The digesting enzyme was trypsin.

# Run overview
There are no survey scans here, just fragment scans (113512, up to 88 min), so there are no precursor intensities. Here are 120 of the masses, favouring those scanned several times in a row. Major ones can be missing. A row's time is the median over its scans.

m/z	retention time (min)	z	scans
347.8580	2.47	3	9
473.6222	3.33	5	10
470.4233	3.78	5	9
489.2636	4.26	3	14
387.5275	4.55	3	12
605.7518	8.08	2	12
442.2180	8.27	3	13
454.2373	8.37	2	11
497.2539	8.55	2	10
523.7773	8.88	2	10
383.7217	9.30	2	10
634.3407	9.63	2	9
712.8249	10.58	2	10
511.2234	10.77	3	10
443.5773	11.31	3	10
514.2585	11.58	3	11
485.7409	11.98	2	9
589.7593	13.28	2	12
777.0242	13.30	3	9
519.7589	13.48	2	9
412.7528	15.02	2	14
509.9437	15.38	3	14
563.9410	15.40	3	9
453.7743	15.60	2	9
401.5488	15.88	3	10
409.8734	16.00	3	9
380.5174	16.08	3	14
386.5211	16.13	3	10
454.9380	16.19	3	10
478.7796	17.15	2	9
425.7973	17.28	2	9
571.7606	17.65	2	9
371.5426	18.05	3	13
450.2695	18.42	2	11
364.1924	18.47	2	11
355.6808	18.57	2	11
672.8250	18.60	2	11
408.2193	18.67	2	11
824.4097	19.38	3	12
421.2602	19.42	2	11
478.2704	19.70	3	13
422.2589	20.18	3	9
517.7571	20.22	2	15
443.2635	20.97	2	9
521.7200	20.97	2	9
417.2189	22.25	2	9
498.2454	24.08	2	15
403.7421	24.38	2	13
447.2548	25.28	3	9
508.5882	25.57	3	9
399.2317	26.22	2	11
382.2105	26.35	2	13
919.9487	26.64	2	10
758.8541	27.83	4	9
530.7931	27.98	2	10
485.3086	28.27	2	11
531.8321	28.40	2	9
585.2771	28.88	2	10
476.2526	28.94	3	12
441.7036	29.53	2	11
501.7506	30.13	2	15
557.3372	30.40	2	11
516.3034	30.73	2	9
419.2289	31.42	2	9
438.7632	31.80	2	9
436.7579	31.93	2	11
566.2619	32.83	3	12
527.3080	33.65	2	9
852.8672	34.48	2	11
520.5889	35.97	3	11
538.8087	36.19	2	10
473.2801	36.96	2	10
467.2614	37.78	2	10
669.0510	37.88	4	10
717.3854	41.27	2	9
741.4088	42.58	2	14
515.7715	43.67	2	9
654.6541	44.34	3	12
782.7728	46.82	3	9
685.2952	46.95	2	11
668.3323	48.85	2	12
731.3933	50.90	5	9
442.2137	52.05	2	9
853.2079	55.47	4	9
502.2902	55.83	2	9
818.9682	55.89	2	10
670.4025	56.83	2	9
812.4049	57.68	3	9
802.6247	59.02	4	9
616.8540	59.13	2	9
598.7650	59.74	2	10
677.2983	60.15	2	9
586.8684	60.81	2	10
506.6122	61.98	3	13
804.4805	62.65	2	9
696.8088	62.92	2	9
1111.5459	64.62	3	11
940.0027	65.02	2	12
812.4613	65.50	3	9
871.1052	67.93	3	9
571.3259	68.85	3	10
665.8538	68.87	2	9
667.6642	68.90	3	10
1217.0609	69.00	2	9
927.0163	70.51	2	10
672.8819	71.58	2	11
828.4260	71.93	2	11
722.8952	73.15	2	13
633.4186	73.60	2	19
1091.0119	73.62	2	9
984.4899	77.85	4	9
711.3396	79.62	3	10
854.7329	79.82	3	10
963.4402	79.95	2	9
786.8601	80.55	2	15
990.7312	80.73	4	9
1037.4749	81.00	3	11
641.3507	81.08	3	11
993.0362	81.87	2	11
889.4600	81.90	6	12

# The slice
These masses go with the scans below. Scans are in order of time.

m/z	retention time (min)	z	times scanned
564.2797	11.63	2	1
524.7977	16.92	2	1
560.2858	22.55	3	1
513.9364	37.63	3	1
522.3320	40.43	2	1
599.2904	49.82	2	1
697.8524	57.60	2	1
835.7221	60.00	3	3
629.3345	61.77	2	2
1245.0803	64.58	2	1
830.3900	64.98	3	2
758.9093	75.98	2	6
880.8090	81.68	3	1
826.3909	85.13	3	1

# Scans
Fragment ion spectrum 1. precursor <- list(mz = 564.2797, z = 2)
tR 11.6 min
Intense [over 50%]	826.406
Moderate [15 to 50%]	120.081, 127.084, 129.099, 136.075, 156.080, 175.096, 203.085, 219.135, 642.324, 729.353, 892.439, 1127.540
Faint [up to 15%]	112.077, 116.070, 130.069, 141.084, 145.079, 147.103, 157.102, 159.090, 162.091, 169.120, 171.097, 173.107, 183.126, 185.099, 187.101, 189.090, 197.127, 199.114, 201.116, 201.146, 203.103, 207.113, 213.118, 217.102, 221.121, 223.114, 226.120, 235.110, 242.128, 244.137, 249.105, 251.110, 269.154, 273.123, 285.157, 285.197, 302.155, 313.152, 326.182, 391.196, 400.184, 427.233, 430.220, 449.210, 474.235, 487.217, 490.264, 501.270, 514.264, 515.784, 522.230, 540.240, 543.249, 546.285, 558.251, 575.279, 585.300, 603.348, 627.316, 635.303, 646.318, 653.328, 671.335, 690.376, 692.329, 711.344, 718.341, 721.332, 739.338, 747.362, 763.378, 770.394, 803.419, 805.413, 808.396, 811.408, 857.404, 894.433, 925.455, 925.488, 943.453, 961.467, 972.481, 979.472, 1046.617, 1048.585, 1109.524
Assignments:
ion	m/z
y3 +GIH	326.182
y4 +T	427.233
y5 +S	514.264
y6 +A	585.300
y7 +G	642.324
y8 +S	729.353
y9 +P	826.406
y10 +V	925.488
b2 +AM	203.085
b3 +V	302.155
b11	972.481
y8-H2O	711.344
y9-H2O	808.396
internal PSGA	313.152
internal PSGAS	400.184
Sequences that fit:
#1 AMVPSGASTGIH: very strong

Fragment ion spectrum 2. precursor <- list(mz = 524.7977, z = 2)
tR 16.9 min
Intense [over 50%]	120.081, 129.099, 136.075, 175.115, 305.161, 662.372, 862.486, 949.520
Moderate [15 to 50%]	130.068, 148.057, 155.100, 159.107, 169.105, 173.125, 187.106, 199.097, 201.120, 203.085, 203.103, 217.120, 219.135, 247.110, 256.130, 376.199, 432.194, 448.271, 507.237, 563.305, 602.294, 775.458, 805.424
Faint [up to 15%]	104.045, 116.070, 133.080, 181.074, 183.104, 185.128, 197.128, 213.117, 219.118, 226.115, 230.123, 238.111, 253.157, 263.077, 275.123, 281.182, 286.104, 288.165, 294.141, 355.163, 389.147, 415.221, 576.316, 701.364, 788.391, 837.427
Assignments:
ion	m/z
y4	448.271
y5 +D	563.305
y6 +V	662.372
y7 +L	775.458
y8 +S	862.486
y9 +S	949.520
b2 +VS	187.106
b3-H2O	256.130
internal SLVD	415.221
Sequences that fit:
#1 VSSLVDVTTK: very strong

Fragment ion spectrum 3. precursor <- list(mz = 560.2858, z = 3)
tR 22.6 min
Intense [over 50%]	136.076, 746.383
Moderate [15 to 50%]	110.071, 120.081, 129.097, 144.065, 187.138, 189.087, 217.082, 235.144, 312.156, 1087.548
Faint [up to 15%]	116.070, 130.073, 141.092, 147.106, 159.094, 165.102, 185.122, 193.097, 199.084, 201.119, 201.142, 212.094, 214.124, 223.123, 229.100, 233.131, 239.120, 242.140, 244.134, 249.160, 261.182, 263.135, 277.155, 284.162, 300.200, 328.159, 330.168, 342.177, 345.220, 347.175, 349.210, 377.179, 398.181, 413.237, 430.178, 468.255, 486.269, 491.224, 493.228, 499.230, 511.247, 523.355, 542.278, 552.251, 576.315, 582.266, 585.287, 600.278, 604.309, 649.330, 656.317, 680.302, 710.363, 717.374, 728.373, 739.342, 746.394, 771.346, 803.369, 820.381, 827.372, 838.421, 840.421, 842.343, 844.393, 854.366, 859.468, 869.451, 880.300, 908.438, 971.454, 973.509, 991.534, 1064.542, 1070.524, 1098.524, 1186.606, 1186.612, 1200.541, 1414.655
Assignments:
ion	m/z
y3 +TTK	349.210
y4 +H	486.269
y5 +Y	649.330
y6 +P	746.383
y7 +I	859.468
y8 +N	973.509
y9 +N	1087.548
y10 +V	1186.612
b2 +DT	217.082
b3 +L	330.168
b4 +Y	493.228
b7 +VNN	820.381
y2-NH3^2	116.070
y4-H2O	468.255
y6-H2O	728.373
y9-NH3	1070.524
b3-H2O	312.156
b7-NH3	803.369
b12-NH3	1414.655
a2	189.087
internal LY-CO	249.160
internal LY	277.155
internal VNN	328.159
internal NNI	342.177
internal YVN	377.179
internal PYH	398.181
internal YVNN	491.224
internal PYHT	499.230
internal PYHTT	600.278
immonium H	110.071
immonium Y	136.076
Sequences that fit:
#1 DTLYVNNIPYHTTK: very strong

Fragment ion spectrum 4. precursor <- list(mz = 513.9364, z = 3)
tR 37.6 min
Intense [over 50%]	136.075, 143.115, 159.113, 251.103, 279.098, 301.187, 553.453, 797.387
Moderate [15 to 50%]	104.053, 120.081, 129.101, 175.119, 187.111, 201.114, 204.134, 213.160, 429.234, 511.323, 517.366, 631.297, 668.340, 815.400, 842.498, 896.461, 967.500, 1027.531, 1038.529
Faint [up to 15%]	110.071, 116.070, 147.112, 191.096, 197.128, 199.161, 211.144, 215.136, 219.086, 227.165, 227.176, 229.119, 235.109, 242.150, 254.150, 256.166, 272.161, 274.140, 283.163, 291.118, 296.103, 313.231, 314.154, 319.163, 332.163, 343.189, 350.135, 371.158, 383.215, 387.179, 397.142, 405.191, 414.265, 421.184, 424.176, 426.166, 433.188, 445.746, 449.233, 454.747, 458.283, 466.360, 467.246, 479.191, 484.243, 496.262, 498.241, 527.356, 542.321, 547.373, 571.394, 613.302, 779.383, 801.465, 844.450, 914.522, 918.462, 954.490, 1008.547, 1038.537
Assignments:
ion	m/z
y1 +R	175.119
y3 +AH	383.215
y4 +D	498.241
y6 +GL	668.340
y7 +E	797.387
y8 +V	896.461
y9 +A	967.500
y9^2	484.243
y10 +A	1038.529
y7-H2O	779.383
immonium M	104.053
immonium H	110.071
Sequences that fit:
#1 AVMSIAAVEGLDAHR: very strong

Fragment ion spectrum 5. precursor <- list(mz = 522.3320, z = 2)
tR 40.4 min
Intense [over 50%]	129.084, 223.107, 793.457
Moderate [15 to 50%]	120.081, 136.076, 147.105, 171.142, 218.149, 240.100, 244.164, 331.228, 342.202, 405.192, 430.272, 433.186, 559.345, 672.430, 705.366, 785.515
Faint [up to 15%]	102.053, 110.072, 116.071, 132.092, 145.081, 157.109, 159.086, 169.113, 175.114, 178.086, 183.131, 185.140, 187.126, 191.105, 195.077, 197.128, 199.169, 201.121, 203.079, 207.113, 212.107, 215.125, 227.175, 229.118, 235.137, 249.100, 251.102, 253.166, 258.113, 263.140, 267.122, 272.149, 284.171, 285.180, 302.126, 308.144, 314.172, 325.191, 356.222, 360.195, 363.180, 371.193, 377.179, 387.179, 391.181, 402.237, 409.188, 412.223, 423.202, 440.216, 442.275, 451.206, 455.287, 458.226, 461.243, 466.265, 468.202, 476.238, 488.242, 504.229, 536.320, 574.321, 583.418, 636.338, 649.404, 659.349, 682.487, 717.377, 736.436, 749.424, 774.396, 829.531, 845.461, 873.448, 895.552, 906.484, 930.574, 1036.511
Assignments:
ion	m/z
y2 +PK	244.164
y5 +LIL	583.418
y6 +V	682.487
y7 +M[Oxidation]	829.531
y8 +T	930.574
b4	461.243
b5 +L	574.321
b2-H2O	197.128
Sequences that fit:
#1 ITM[Oxidation]VLILPK: weak

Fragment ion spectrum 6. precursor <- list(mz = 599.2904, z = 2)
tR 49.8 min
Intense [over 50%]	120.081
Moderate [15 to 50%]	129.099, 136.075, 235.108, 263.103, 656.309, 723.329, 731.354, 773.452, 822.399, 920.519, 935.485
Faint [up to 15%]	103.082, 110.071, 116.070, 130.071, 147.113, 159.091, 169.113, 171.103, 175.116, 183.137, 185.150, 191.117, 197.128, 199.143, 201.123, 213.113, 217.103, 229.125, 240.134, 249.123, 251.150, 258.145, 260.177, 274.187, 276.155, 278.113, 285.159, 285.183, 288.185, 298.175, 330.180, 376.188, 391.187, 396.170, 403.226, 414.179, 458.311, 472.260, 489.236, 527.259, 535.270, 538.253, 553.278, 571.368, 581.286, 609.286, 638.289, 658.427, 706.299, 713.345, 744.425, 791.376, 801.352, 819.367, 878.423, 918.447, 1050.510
Assignments:
ion	m/z
y1 +K	147.113
y2 +E	276.155
y3 +D	391.187
y4 +F	538.253
y5 +A	609.286
y6 +N	723.329
y7 +V	822.399
y8 +L	935.485
y9 +D	1050.510
b2 +FD	263.103
b3 +L	376.188
y2-H2O	258.145
y6-NH3	706.299
y8-NH3	918.447
a2	235.108
immonium F	120.081
Sequences that fit:
#1 FDLVNAFDEK: very strong

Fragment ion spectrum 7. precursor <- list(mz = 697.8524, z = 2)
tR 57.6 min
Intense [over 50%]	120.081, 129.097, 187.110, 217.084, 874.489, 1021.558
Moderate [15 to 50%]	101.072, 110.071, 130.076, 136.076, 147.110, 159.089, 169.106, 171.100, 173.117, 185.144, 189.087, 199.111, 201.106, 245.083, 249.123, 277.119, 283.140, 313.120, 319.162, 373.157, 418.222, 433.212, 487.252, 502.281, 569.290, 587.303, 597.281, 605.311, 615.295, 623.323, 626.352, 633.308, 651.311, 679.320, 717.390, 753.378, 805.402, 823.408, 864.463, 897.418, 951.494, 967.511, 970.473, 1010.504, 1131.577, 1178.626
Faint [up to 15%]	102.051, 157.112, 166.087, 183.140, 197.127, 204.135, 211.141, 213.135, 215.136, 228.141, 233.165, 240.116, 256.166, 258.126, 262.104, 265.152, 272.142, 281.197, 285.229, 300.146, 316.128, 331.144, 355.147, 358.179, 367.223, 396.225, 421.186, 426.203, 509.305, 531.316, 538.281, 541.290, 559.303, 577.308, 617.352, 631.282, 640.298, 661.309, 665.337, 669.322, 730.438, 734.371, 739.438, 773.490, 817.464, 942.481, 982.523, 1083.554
Assignments:
ion	m/z
y1 +K	147.110
y2 +G	204.135
y3 +N[Deamidated]	319.162
y4 +V	418.222
y5 +I	531.316
y6 +W	717.390
y7 +F	864.463
y8 +S	951.494
y11 +GGL	1178.626
b2 +SE	217.084
y2-NH3	187.110
b4-H2O	313.120
b5-H2O	426.203
a2	189.087
internal SFW	421.186
immonium F	120.081
immonium W	159.089
Sequences that fit:
#1 SEGGLSFWIVN[Deamidated]GK: very strong

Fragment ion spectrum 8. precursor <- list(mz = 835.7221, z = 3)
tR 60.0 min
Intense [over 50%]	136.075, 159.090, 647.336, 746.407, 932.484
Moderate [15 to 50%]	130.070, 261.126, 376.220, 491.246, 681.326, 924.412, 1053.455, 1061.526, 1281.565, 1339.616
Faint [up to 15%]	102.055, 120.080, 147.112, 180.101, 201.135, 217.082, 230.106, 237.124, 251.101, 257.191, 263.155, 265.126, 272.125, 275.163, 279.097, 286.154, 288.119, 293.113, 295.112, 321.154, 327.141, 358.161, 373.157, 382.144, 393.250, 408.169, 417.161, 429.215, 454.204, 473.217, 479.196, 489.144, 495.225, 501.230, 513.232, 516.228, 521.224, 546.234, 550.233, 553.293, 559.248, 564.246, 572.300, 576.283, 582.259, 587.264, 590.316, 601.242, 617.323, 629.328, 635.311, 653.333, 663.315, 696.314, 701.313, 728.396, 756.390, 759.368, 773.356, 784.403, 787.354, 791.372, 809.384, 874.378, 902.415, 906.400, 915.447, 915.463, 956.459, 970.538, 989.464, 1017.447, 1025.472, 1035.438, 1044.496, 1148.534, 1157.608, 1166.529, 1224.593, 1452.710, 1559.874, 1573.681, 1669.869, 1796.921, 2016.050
Assignments:
ion	m/z
y1 +K	147.112
y3 +TQ	376.220
y4 +D	491.246
y5 +V	590.316
y6 +G	647.336
y7 +V	746.407
y8 +W	932.484
y9 +E	1061.526
y10 +Y	1224.593
y11 +D	1339.616
y12 +I	1452.710
y13^2 +E	791.372
b2 +IM[Oxidation]	261.126
b4 +FS	495.225
b5 +S	582.259
b6 +V	681.326
b7 +Q	809.384
b8 +D	924.412
b9 +E	1053.455
b10 +I	1166.529
b11 +D	1281.565
b13 +YE	1573.681
y3-NH3^2	180.101
y4-H2O^2	237.124
y5-H2O	572.300
y6-H2O	629.328
y7-H2O	728.396
y8-NH3	915.463
y9-NH3	1044.496
b5-H2O	564.246
b6-H2O	663.315
b8-H2O	906.400
b9-H2O	1035.438
b10-H2O	1148.534
a6	653.333
internal DT	217.082
internal DY-CO	251.101
internal GVD	272.125
internal DY	279.097
internal WV	286.154
internal YE	293.113
internal M[Oxidation]F	295.112
internal DEI	358.161
internal M[Oxidation]FS	382.144
internal YEW	479.196
internal EIDY	521.224
immonium E	102.055
immonium F	120.080
immonium Y	136.075
immonium W	159.090
Sequences that fit:
#1 IM[Oxidation]FSSVQDEIDYEWVGVDTQK: very strong

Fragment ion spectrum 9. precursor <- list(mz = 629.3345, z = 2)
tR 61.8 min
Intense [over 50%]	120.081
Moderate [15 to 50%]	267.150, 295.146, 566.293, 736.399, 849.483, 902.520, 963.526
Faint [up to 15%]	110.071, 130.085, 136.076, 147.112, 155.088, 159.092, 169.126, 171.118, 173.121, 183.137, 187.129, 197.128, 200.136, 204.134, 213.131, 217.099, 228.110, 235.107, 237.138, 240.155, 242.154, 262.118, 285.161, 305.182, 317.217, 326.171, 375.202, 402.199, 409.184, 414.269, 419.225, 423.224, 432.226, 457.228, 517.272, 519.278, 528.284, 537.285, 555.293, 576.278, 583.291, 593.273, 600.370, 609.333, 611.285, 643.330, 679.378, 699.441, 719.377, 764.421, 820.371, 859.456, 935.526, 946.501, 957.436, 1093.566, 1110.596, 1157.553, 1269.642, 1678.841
Assignments:
ion	m/z
y1 +K	147.112
y2 +G	204.134
y3 +T	305.182
y4 +N	419.225
y5 +F	566.293
y6 +L	679.378
y7 +G	736.399
y8 +L	849.483
y9 +N	963.526
y10 +F	1110.596
b2 +FF	295.146
b3 +N	409.184
y1-NH3	130.085
y4-NH3	402.199
y7-NH3	719.377
y9-NH3	946.501
a2	267.150
internal FN	262.118
internal FNL	375.202
internal FNLG	432.226
immonium F	120.081
Sequences that fit:
#1 FFNLGLFNTGK: very strong

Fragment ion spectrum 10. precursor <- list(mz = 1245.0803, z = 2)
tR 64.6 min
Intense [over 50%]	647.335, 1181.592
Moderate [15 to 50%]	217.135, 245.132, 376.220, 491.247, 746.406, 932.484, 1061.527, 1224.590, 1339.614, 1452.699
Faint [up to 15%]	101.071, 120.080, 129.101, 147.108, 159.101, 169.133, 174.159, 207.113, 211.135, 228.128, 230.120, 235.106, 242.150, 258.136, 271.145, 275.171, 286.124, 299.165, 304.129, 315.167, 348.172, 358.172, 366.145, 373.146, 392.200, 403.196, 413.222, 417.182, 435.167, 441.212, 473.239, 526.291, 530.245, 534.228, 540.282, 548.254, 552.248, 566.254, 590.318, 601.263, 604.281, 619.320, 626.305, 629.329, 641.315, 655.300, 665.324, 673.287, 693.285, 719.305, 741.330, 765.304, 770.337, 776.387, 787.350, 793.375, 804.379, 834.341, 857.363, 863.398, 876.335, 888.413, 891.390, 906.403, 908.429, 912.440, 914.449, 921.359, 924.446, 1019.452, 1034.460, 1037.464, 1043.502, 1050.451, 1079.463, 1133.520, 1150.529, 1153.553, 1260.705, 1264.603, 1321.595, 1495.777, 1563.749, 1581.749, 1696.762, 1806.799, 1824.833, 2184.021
Against scan 8, this peptide measures about 16.00 Da lighter. Recurring here: that scan's y5, y6, y7, y8, y9, y10, y11 and y12. Moved by the same mass: scan 8's b2 to 245.132, b8 to 908.429, b9 to 1037.464.
Assignments:
ion	m/z
y2 +QK	275.171
y3 +T	376.220
y4 +D	491.247
y5 +V	590.318
y6 +G	647.335
y7 +V	746.406
y8 +W	932.484
y9 +E	1061.527
y10 +Y	1224.590
y11 +D	1339.614
y12 +I	1452.699
y13 +E	1581.749
y14 +D	1696.762
y15 +Q	1824.833
b2 +IM	245.132
b3 +F	392.200
b8	908.429
b9 +E	1037.464
y1-H2O	129.101
y4-H2O	473.239
y6-H2O	629.329
y10-NH3^2	604.281
y11-H2O	1321.595
y13-H2O	1563.749
y15-H2O	1806.799
b5-H2O	548.254
b8-NH3	891.390
b9-H2O	1019.452
b10-NH3	1133.520
a2	217.135
internal FS-CO	207.113
internal FS	235.106
internal SVQ	315.167
immonium Q	101.071
immonium F	120.080
Sequences that fit:
#1 IMFSSVQDEIDYEWVGVDTQK: very strong

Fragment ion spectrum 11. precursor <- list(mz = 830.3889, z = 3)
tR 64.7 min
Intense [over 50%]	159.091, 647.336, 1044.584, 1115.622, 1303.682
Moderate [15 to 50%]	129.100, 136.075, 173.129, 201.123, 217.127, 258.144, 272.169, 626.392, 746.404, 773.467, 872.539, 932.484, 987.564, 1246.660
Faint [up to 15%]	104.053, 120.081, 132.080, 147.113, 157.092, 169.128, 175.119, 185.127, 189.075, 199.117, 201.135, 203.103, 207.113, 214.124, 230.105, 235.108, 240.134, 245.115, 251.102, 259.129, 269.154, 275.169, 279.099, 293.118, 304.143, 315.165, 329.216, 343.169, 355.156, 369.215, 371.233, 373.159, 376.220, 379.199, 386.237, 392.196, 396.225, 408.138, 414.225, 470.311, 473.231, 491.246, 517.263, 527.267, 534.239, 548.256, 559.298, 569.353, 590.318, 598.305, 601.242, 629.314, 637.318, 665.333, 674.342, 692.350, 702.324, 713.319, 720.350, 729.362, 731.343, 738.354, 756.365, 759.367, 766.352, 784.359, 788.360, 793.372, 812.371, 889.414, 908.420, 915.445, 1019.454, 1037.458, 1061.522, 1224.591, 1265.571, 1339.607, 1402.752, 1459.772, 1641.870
The same neutral mass as scan 10, at another charge and at about the same time. Shared peaks include that scan's y4, y5, y6, y7, y8, y9, y10 and y11.
Assignments:
ion	m/z
y1 +K	147.113
y2 +Q	275.169
y3 +T	376.220
y4 +D	491.246
y5 +V	590.318
y6 +G	647.336
y7 +V	746.404
y8 +W	932.484
y9 +E	1061.522
y10 +Y	1224.591
y11 +D	1339.607
b3 +IMF	392.196
b6 +SSV	665.333
b8 +QD	908.420
b9 +E	1037.458
b11 +ID	1265.571
y2-NH3	258.144
y4-H2O	473.231
y6-H2O^2	315.165
y8-NH3	915.445
b5-H2O	548.256
b9-H2O	1019.454
internal DYE	408.138
immonium M	104.053
immonium F	120.081
immonium Y	136.075
immonium W	159.091
Sequences that fit:
#1 IMFSSVQDEIDYEWVGVDTQK: very strong

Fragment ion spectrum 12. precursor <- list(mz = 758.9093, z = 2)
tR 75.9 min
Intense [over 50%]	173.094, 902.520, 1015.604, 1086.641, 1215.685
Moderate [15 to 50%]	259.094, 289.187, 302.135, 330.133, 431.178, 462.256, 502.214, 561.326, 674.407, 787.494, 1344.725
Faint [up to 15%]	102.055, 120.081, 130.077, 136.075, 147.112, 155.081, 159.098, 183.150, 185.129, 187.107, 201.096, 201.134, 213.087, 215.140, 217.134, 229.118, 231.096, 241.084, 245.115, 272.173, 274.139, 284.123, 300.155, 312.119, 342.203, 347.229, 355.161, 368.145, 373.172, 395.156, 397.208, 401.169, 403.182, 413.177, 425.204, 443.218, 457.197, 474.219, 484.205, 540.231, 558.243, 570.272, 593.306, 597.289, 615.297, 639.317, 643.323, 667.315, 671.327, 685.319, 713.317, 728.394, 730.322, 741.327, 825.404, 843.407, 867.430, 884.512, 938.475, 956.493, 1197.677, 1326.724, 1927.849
Assignments:
ion	m/z
y1 +K	147.112
y3 +SI	347.229
y4 +D	462.256
y5 +V	561.326
y6 +I	674.407
y7 +L	787.494
y8 +D	902.520
y9 +L	1015.604
y10 +A	1086.641
y11 +E	1215.685
y12 +E	1344.725
b2 +TA	173.094
b3 +E	302.135
b4 +E	431.178
b5 +A	502.214
b6 +L	615.297
b7 +D	730.322
b8 +L	843.407
b9 +I	956.493
y8-H2O	884.512
y11-H2O	1197.677
y12-H2O	1326.724
b2-H2O	155.081
b3-H2O	284.123
b5-H2O	484.205
b6-H2O	597.289
b8-H2O	825.404
b9-H2O	938.475
a3	274.139
a4	403.182
a5	474.219
internal AL	185.129
internal LD	229.118
internal EE-CO	231.096
internal EE-H2O	241.084
internal EE	259.094
internal ALD	300.155
internal LDL	342.203
internal AEEA	401.169
immonium E	102.055
Sequences that fit:
#1 TAEEALDLIVDSIK: very strong

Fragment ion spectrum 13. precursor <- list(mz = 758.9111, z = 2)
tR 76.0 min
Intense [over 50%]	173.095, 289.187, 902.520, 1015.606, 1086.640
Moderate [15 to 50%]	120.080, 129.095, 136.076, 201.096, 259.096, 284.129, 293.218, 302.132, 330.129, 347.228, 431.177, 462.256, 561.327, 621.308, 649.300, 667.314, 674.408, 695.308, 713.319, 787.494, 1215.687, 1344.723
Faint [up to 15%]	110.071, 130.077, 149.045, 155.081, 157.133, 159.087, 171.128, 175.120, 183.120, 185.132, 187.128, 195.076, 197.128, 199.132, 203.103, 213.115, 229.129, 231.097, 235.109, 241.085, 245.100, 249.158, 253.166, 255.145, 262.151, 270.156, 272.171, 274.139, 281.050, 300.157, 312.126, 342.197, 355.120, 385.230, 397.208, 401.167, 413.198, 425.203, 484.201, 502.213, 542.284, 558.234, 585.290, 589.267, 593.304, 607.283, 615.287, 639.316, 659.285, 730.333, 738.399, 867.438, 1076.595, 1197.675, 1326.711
Same precursor as scan 12 and at about the same time. Recurring here: that scan's y5, y6, y7, y8, y9, y10, y11 and y12.
Assignments:
ion	m/z
y3 +SIK	347.228
y4 +D	462.256
y5 +V	561.327
y6 +I	674.408
y7 +L	787.494
y8 +D	902.520
y9 +L	1015.606
y10 +A	1086.640
y11 +E	1215.687
y12 +E	1344.723
b2 +TA	173.095
b3 +E	302.132
b4 +E	431.177
b5 +A	502.213
b7 +LD	730.333
y11-H2O	1197.675
y12-H2O	1326.711
b2-H2O	155.081
b3-H2O	284.129
b5-H2O	484.201
a3	274.139
internal ALD	300.157
internal AEE	330.129
internal AEEA	401.167
Sequences that fit:
#1 TAEEALDLIVDSIK: very strong

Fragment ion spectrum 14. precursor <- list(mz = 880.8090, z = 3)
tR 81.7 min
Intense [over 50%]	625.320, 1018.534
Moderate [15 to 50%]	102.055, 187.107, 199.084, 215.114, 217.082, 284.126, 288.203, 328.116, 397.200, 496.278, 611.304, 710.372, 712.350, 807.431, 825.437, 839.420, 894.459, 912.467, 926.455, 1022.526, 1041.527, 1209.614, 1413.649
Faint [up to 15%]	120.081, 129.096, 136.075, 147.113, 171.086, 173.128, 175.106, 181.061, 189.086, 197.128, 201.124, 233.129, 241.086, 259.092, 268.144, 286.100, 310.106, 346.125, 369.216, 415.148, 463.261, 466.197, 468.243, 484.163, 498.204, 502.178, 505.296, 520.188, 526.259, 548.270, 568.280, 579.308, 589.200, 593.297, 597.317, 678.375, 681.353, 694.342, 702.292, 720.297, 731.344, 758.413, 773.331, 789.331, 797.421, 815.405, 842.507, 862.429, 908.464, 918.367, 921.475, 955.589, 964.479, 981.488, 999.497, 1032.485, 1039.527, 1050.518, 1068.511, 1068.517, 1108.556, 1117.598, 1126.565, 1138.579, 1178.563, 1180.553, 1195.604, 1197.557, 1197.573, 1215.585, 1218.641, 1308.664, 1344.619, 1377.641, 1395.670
Assignments:
ion	m/z
y2 +IR	288.203
y7	758.413
y8 +Y	921.475
y9 +P	1018.534
y10 +V	1117.598
y11 +T	1218.641
b9	1041.527
b10 +P	1138.579
b11 +A	1209.614
b12 +V	1308.664
b5-H2O	568.280
b6-H2O	681.353
a1	102.055
immonium Y	136.075
Sequences that fit:
#1 EPPYVINLDPAVLTVPYGANIDIR at M+1: strong

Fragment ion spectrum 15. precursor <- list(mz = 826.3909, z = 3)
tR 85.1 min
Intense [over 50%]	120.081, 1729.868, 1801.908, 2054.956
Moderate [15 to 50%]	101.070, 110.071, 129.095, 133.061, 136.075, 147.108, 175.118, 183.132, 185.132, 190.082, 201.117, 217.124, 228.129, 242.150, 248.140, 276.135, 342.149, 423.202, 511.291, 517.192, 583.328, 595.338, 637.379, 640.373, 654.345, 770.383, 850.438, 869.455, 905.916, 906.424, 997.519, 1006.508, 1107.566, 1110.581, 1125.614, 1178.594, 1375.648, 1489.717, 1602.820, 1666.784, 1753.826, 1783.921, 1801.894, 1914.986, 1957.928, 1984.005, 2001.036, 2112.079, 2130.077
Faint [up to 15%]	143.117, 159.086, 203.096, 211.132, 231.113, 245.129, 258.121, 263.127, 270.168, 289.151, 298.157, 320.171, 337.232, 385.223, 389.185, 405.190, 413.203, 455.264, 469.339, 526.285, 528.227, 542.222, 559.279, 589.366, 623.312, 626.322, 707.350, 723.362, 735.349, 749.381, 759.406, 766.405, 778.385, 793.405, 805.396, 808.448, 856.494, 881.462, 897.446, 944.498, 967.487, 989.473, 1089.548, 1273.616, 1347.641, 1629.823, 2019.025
Assignments:
ion	m/z
y1 +R	175.118
y5	623.312
y6 +F	770.383
y7 +V	869.455
y8 +H	1006.508
y9 +T	1107.566
y10 +A	1178.594
y14	1666.784
y15 +S	1753.826
y16^2 +G	905.916
y17 +F	1957.928
y18 +P	2054.956
b2 +QF	276.135
b3 +F	423.202
y8-NH3	989.473
y9-H2O	1089.548
b2-H2O	258.121
b3-H2O	405.190
a1	101.070
a2	248.140
immonium H	110.071
immonium F	120.081
y16^2+i	906.424
Sequences that fit:
#1 QFFPFGSPDEFATHVFSVFDR: very strong

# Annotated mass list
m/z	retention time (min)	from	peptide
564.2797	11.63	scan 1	AMVPSGASTGIH
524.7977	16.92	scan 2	VSSLVDVTTK
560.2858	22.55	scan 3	DTLYVNNIPYHTTK
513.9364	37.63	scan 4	AVMSIAAVEGLDAHR
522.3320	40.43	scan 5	ITM[Oxidation]VLILPK (uncertain)
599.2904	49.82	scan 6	FDLVNAFDEK
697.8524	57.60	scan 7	SEGGLSFWIVN[Deamidated]GK
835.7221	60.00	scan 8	IM[Oxidation]FSSVQDEIDYEWVGVDTQK
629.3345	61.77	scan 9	FFNLGLFNTGK
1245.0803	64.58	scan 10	IMFSSVQDEIDYEWVGVDTQK
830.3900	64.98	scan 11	IMFSSVQDEIDYEWVGVDTQK
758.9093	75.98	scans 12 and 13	TAEEALDLIVDSIK
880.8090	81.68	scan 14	EPPYVINLDPAVLTVPYGANIDIR at M+1
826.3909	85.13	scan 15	QFFPFGSPDEFATHVFSVFDR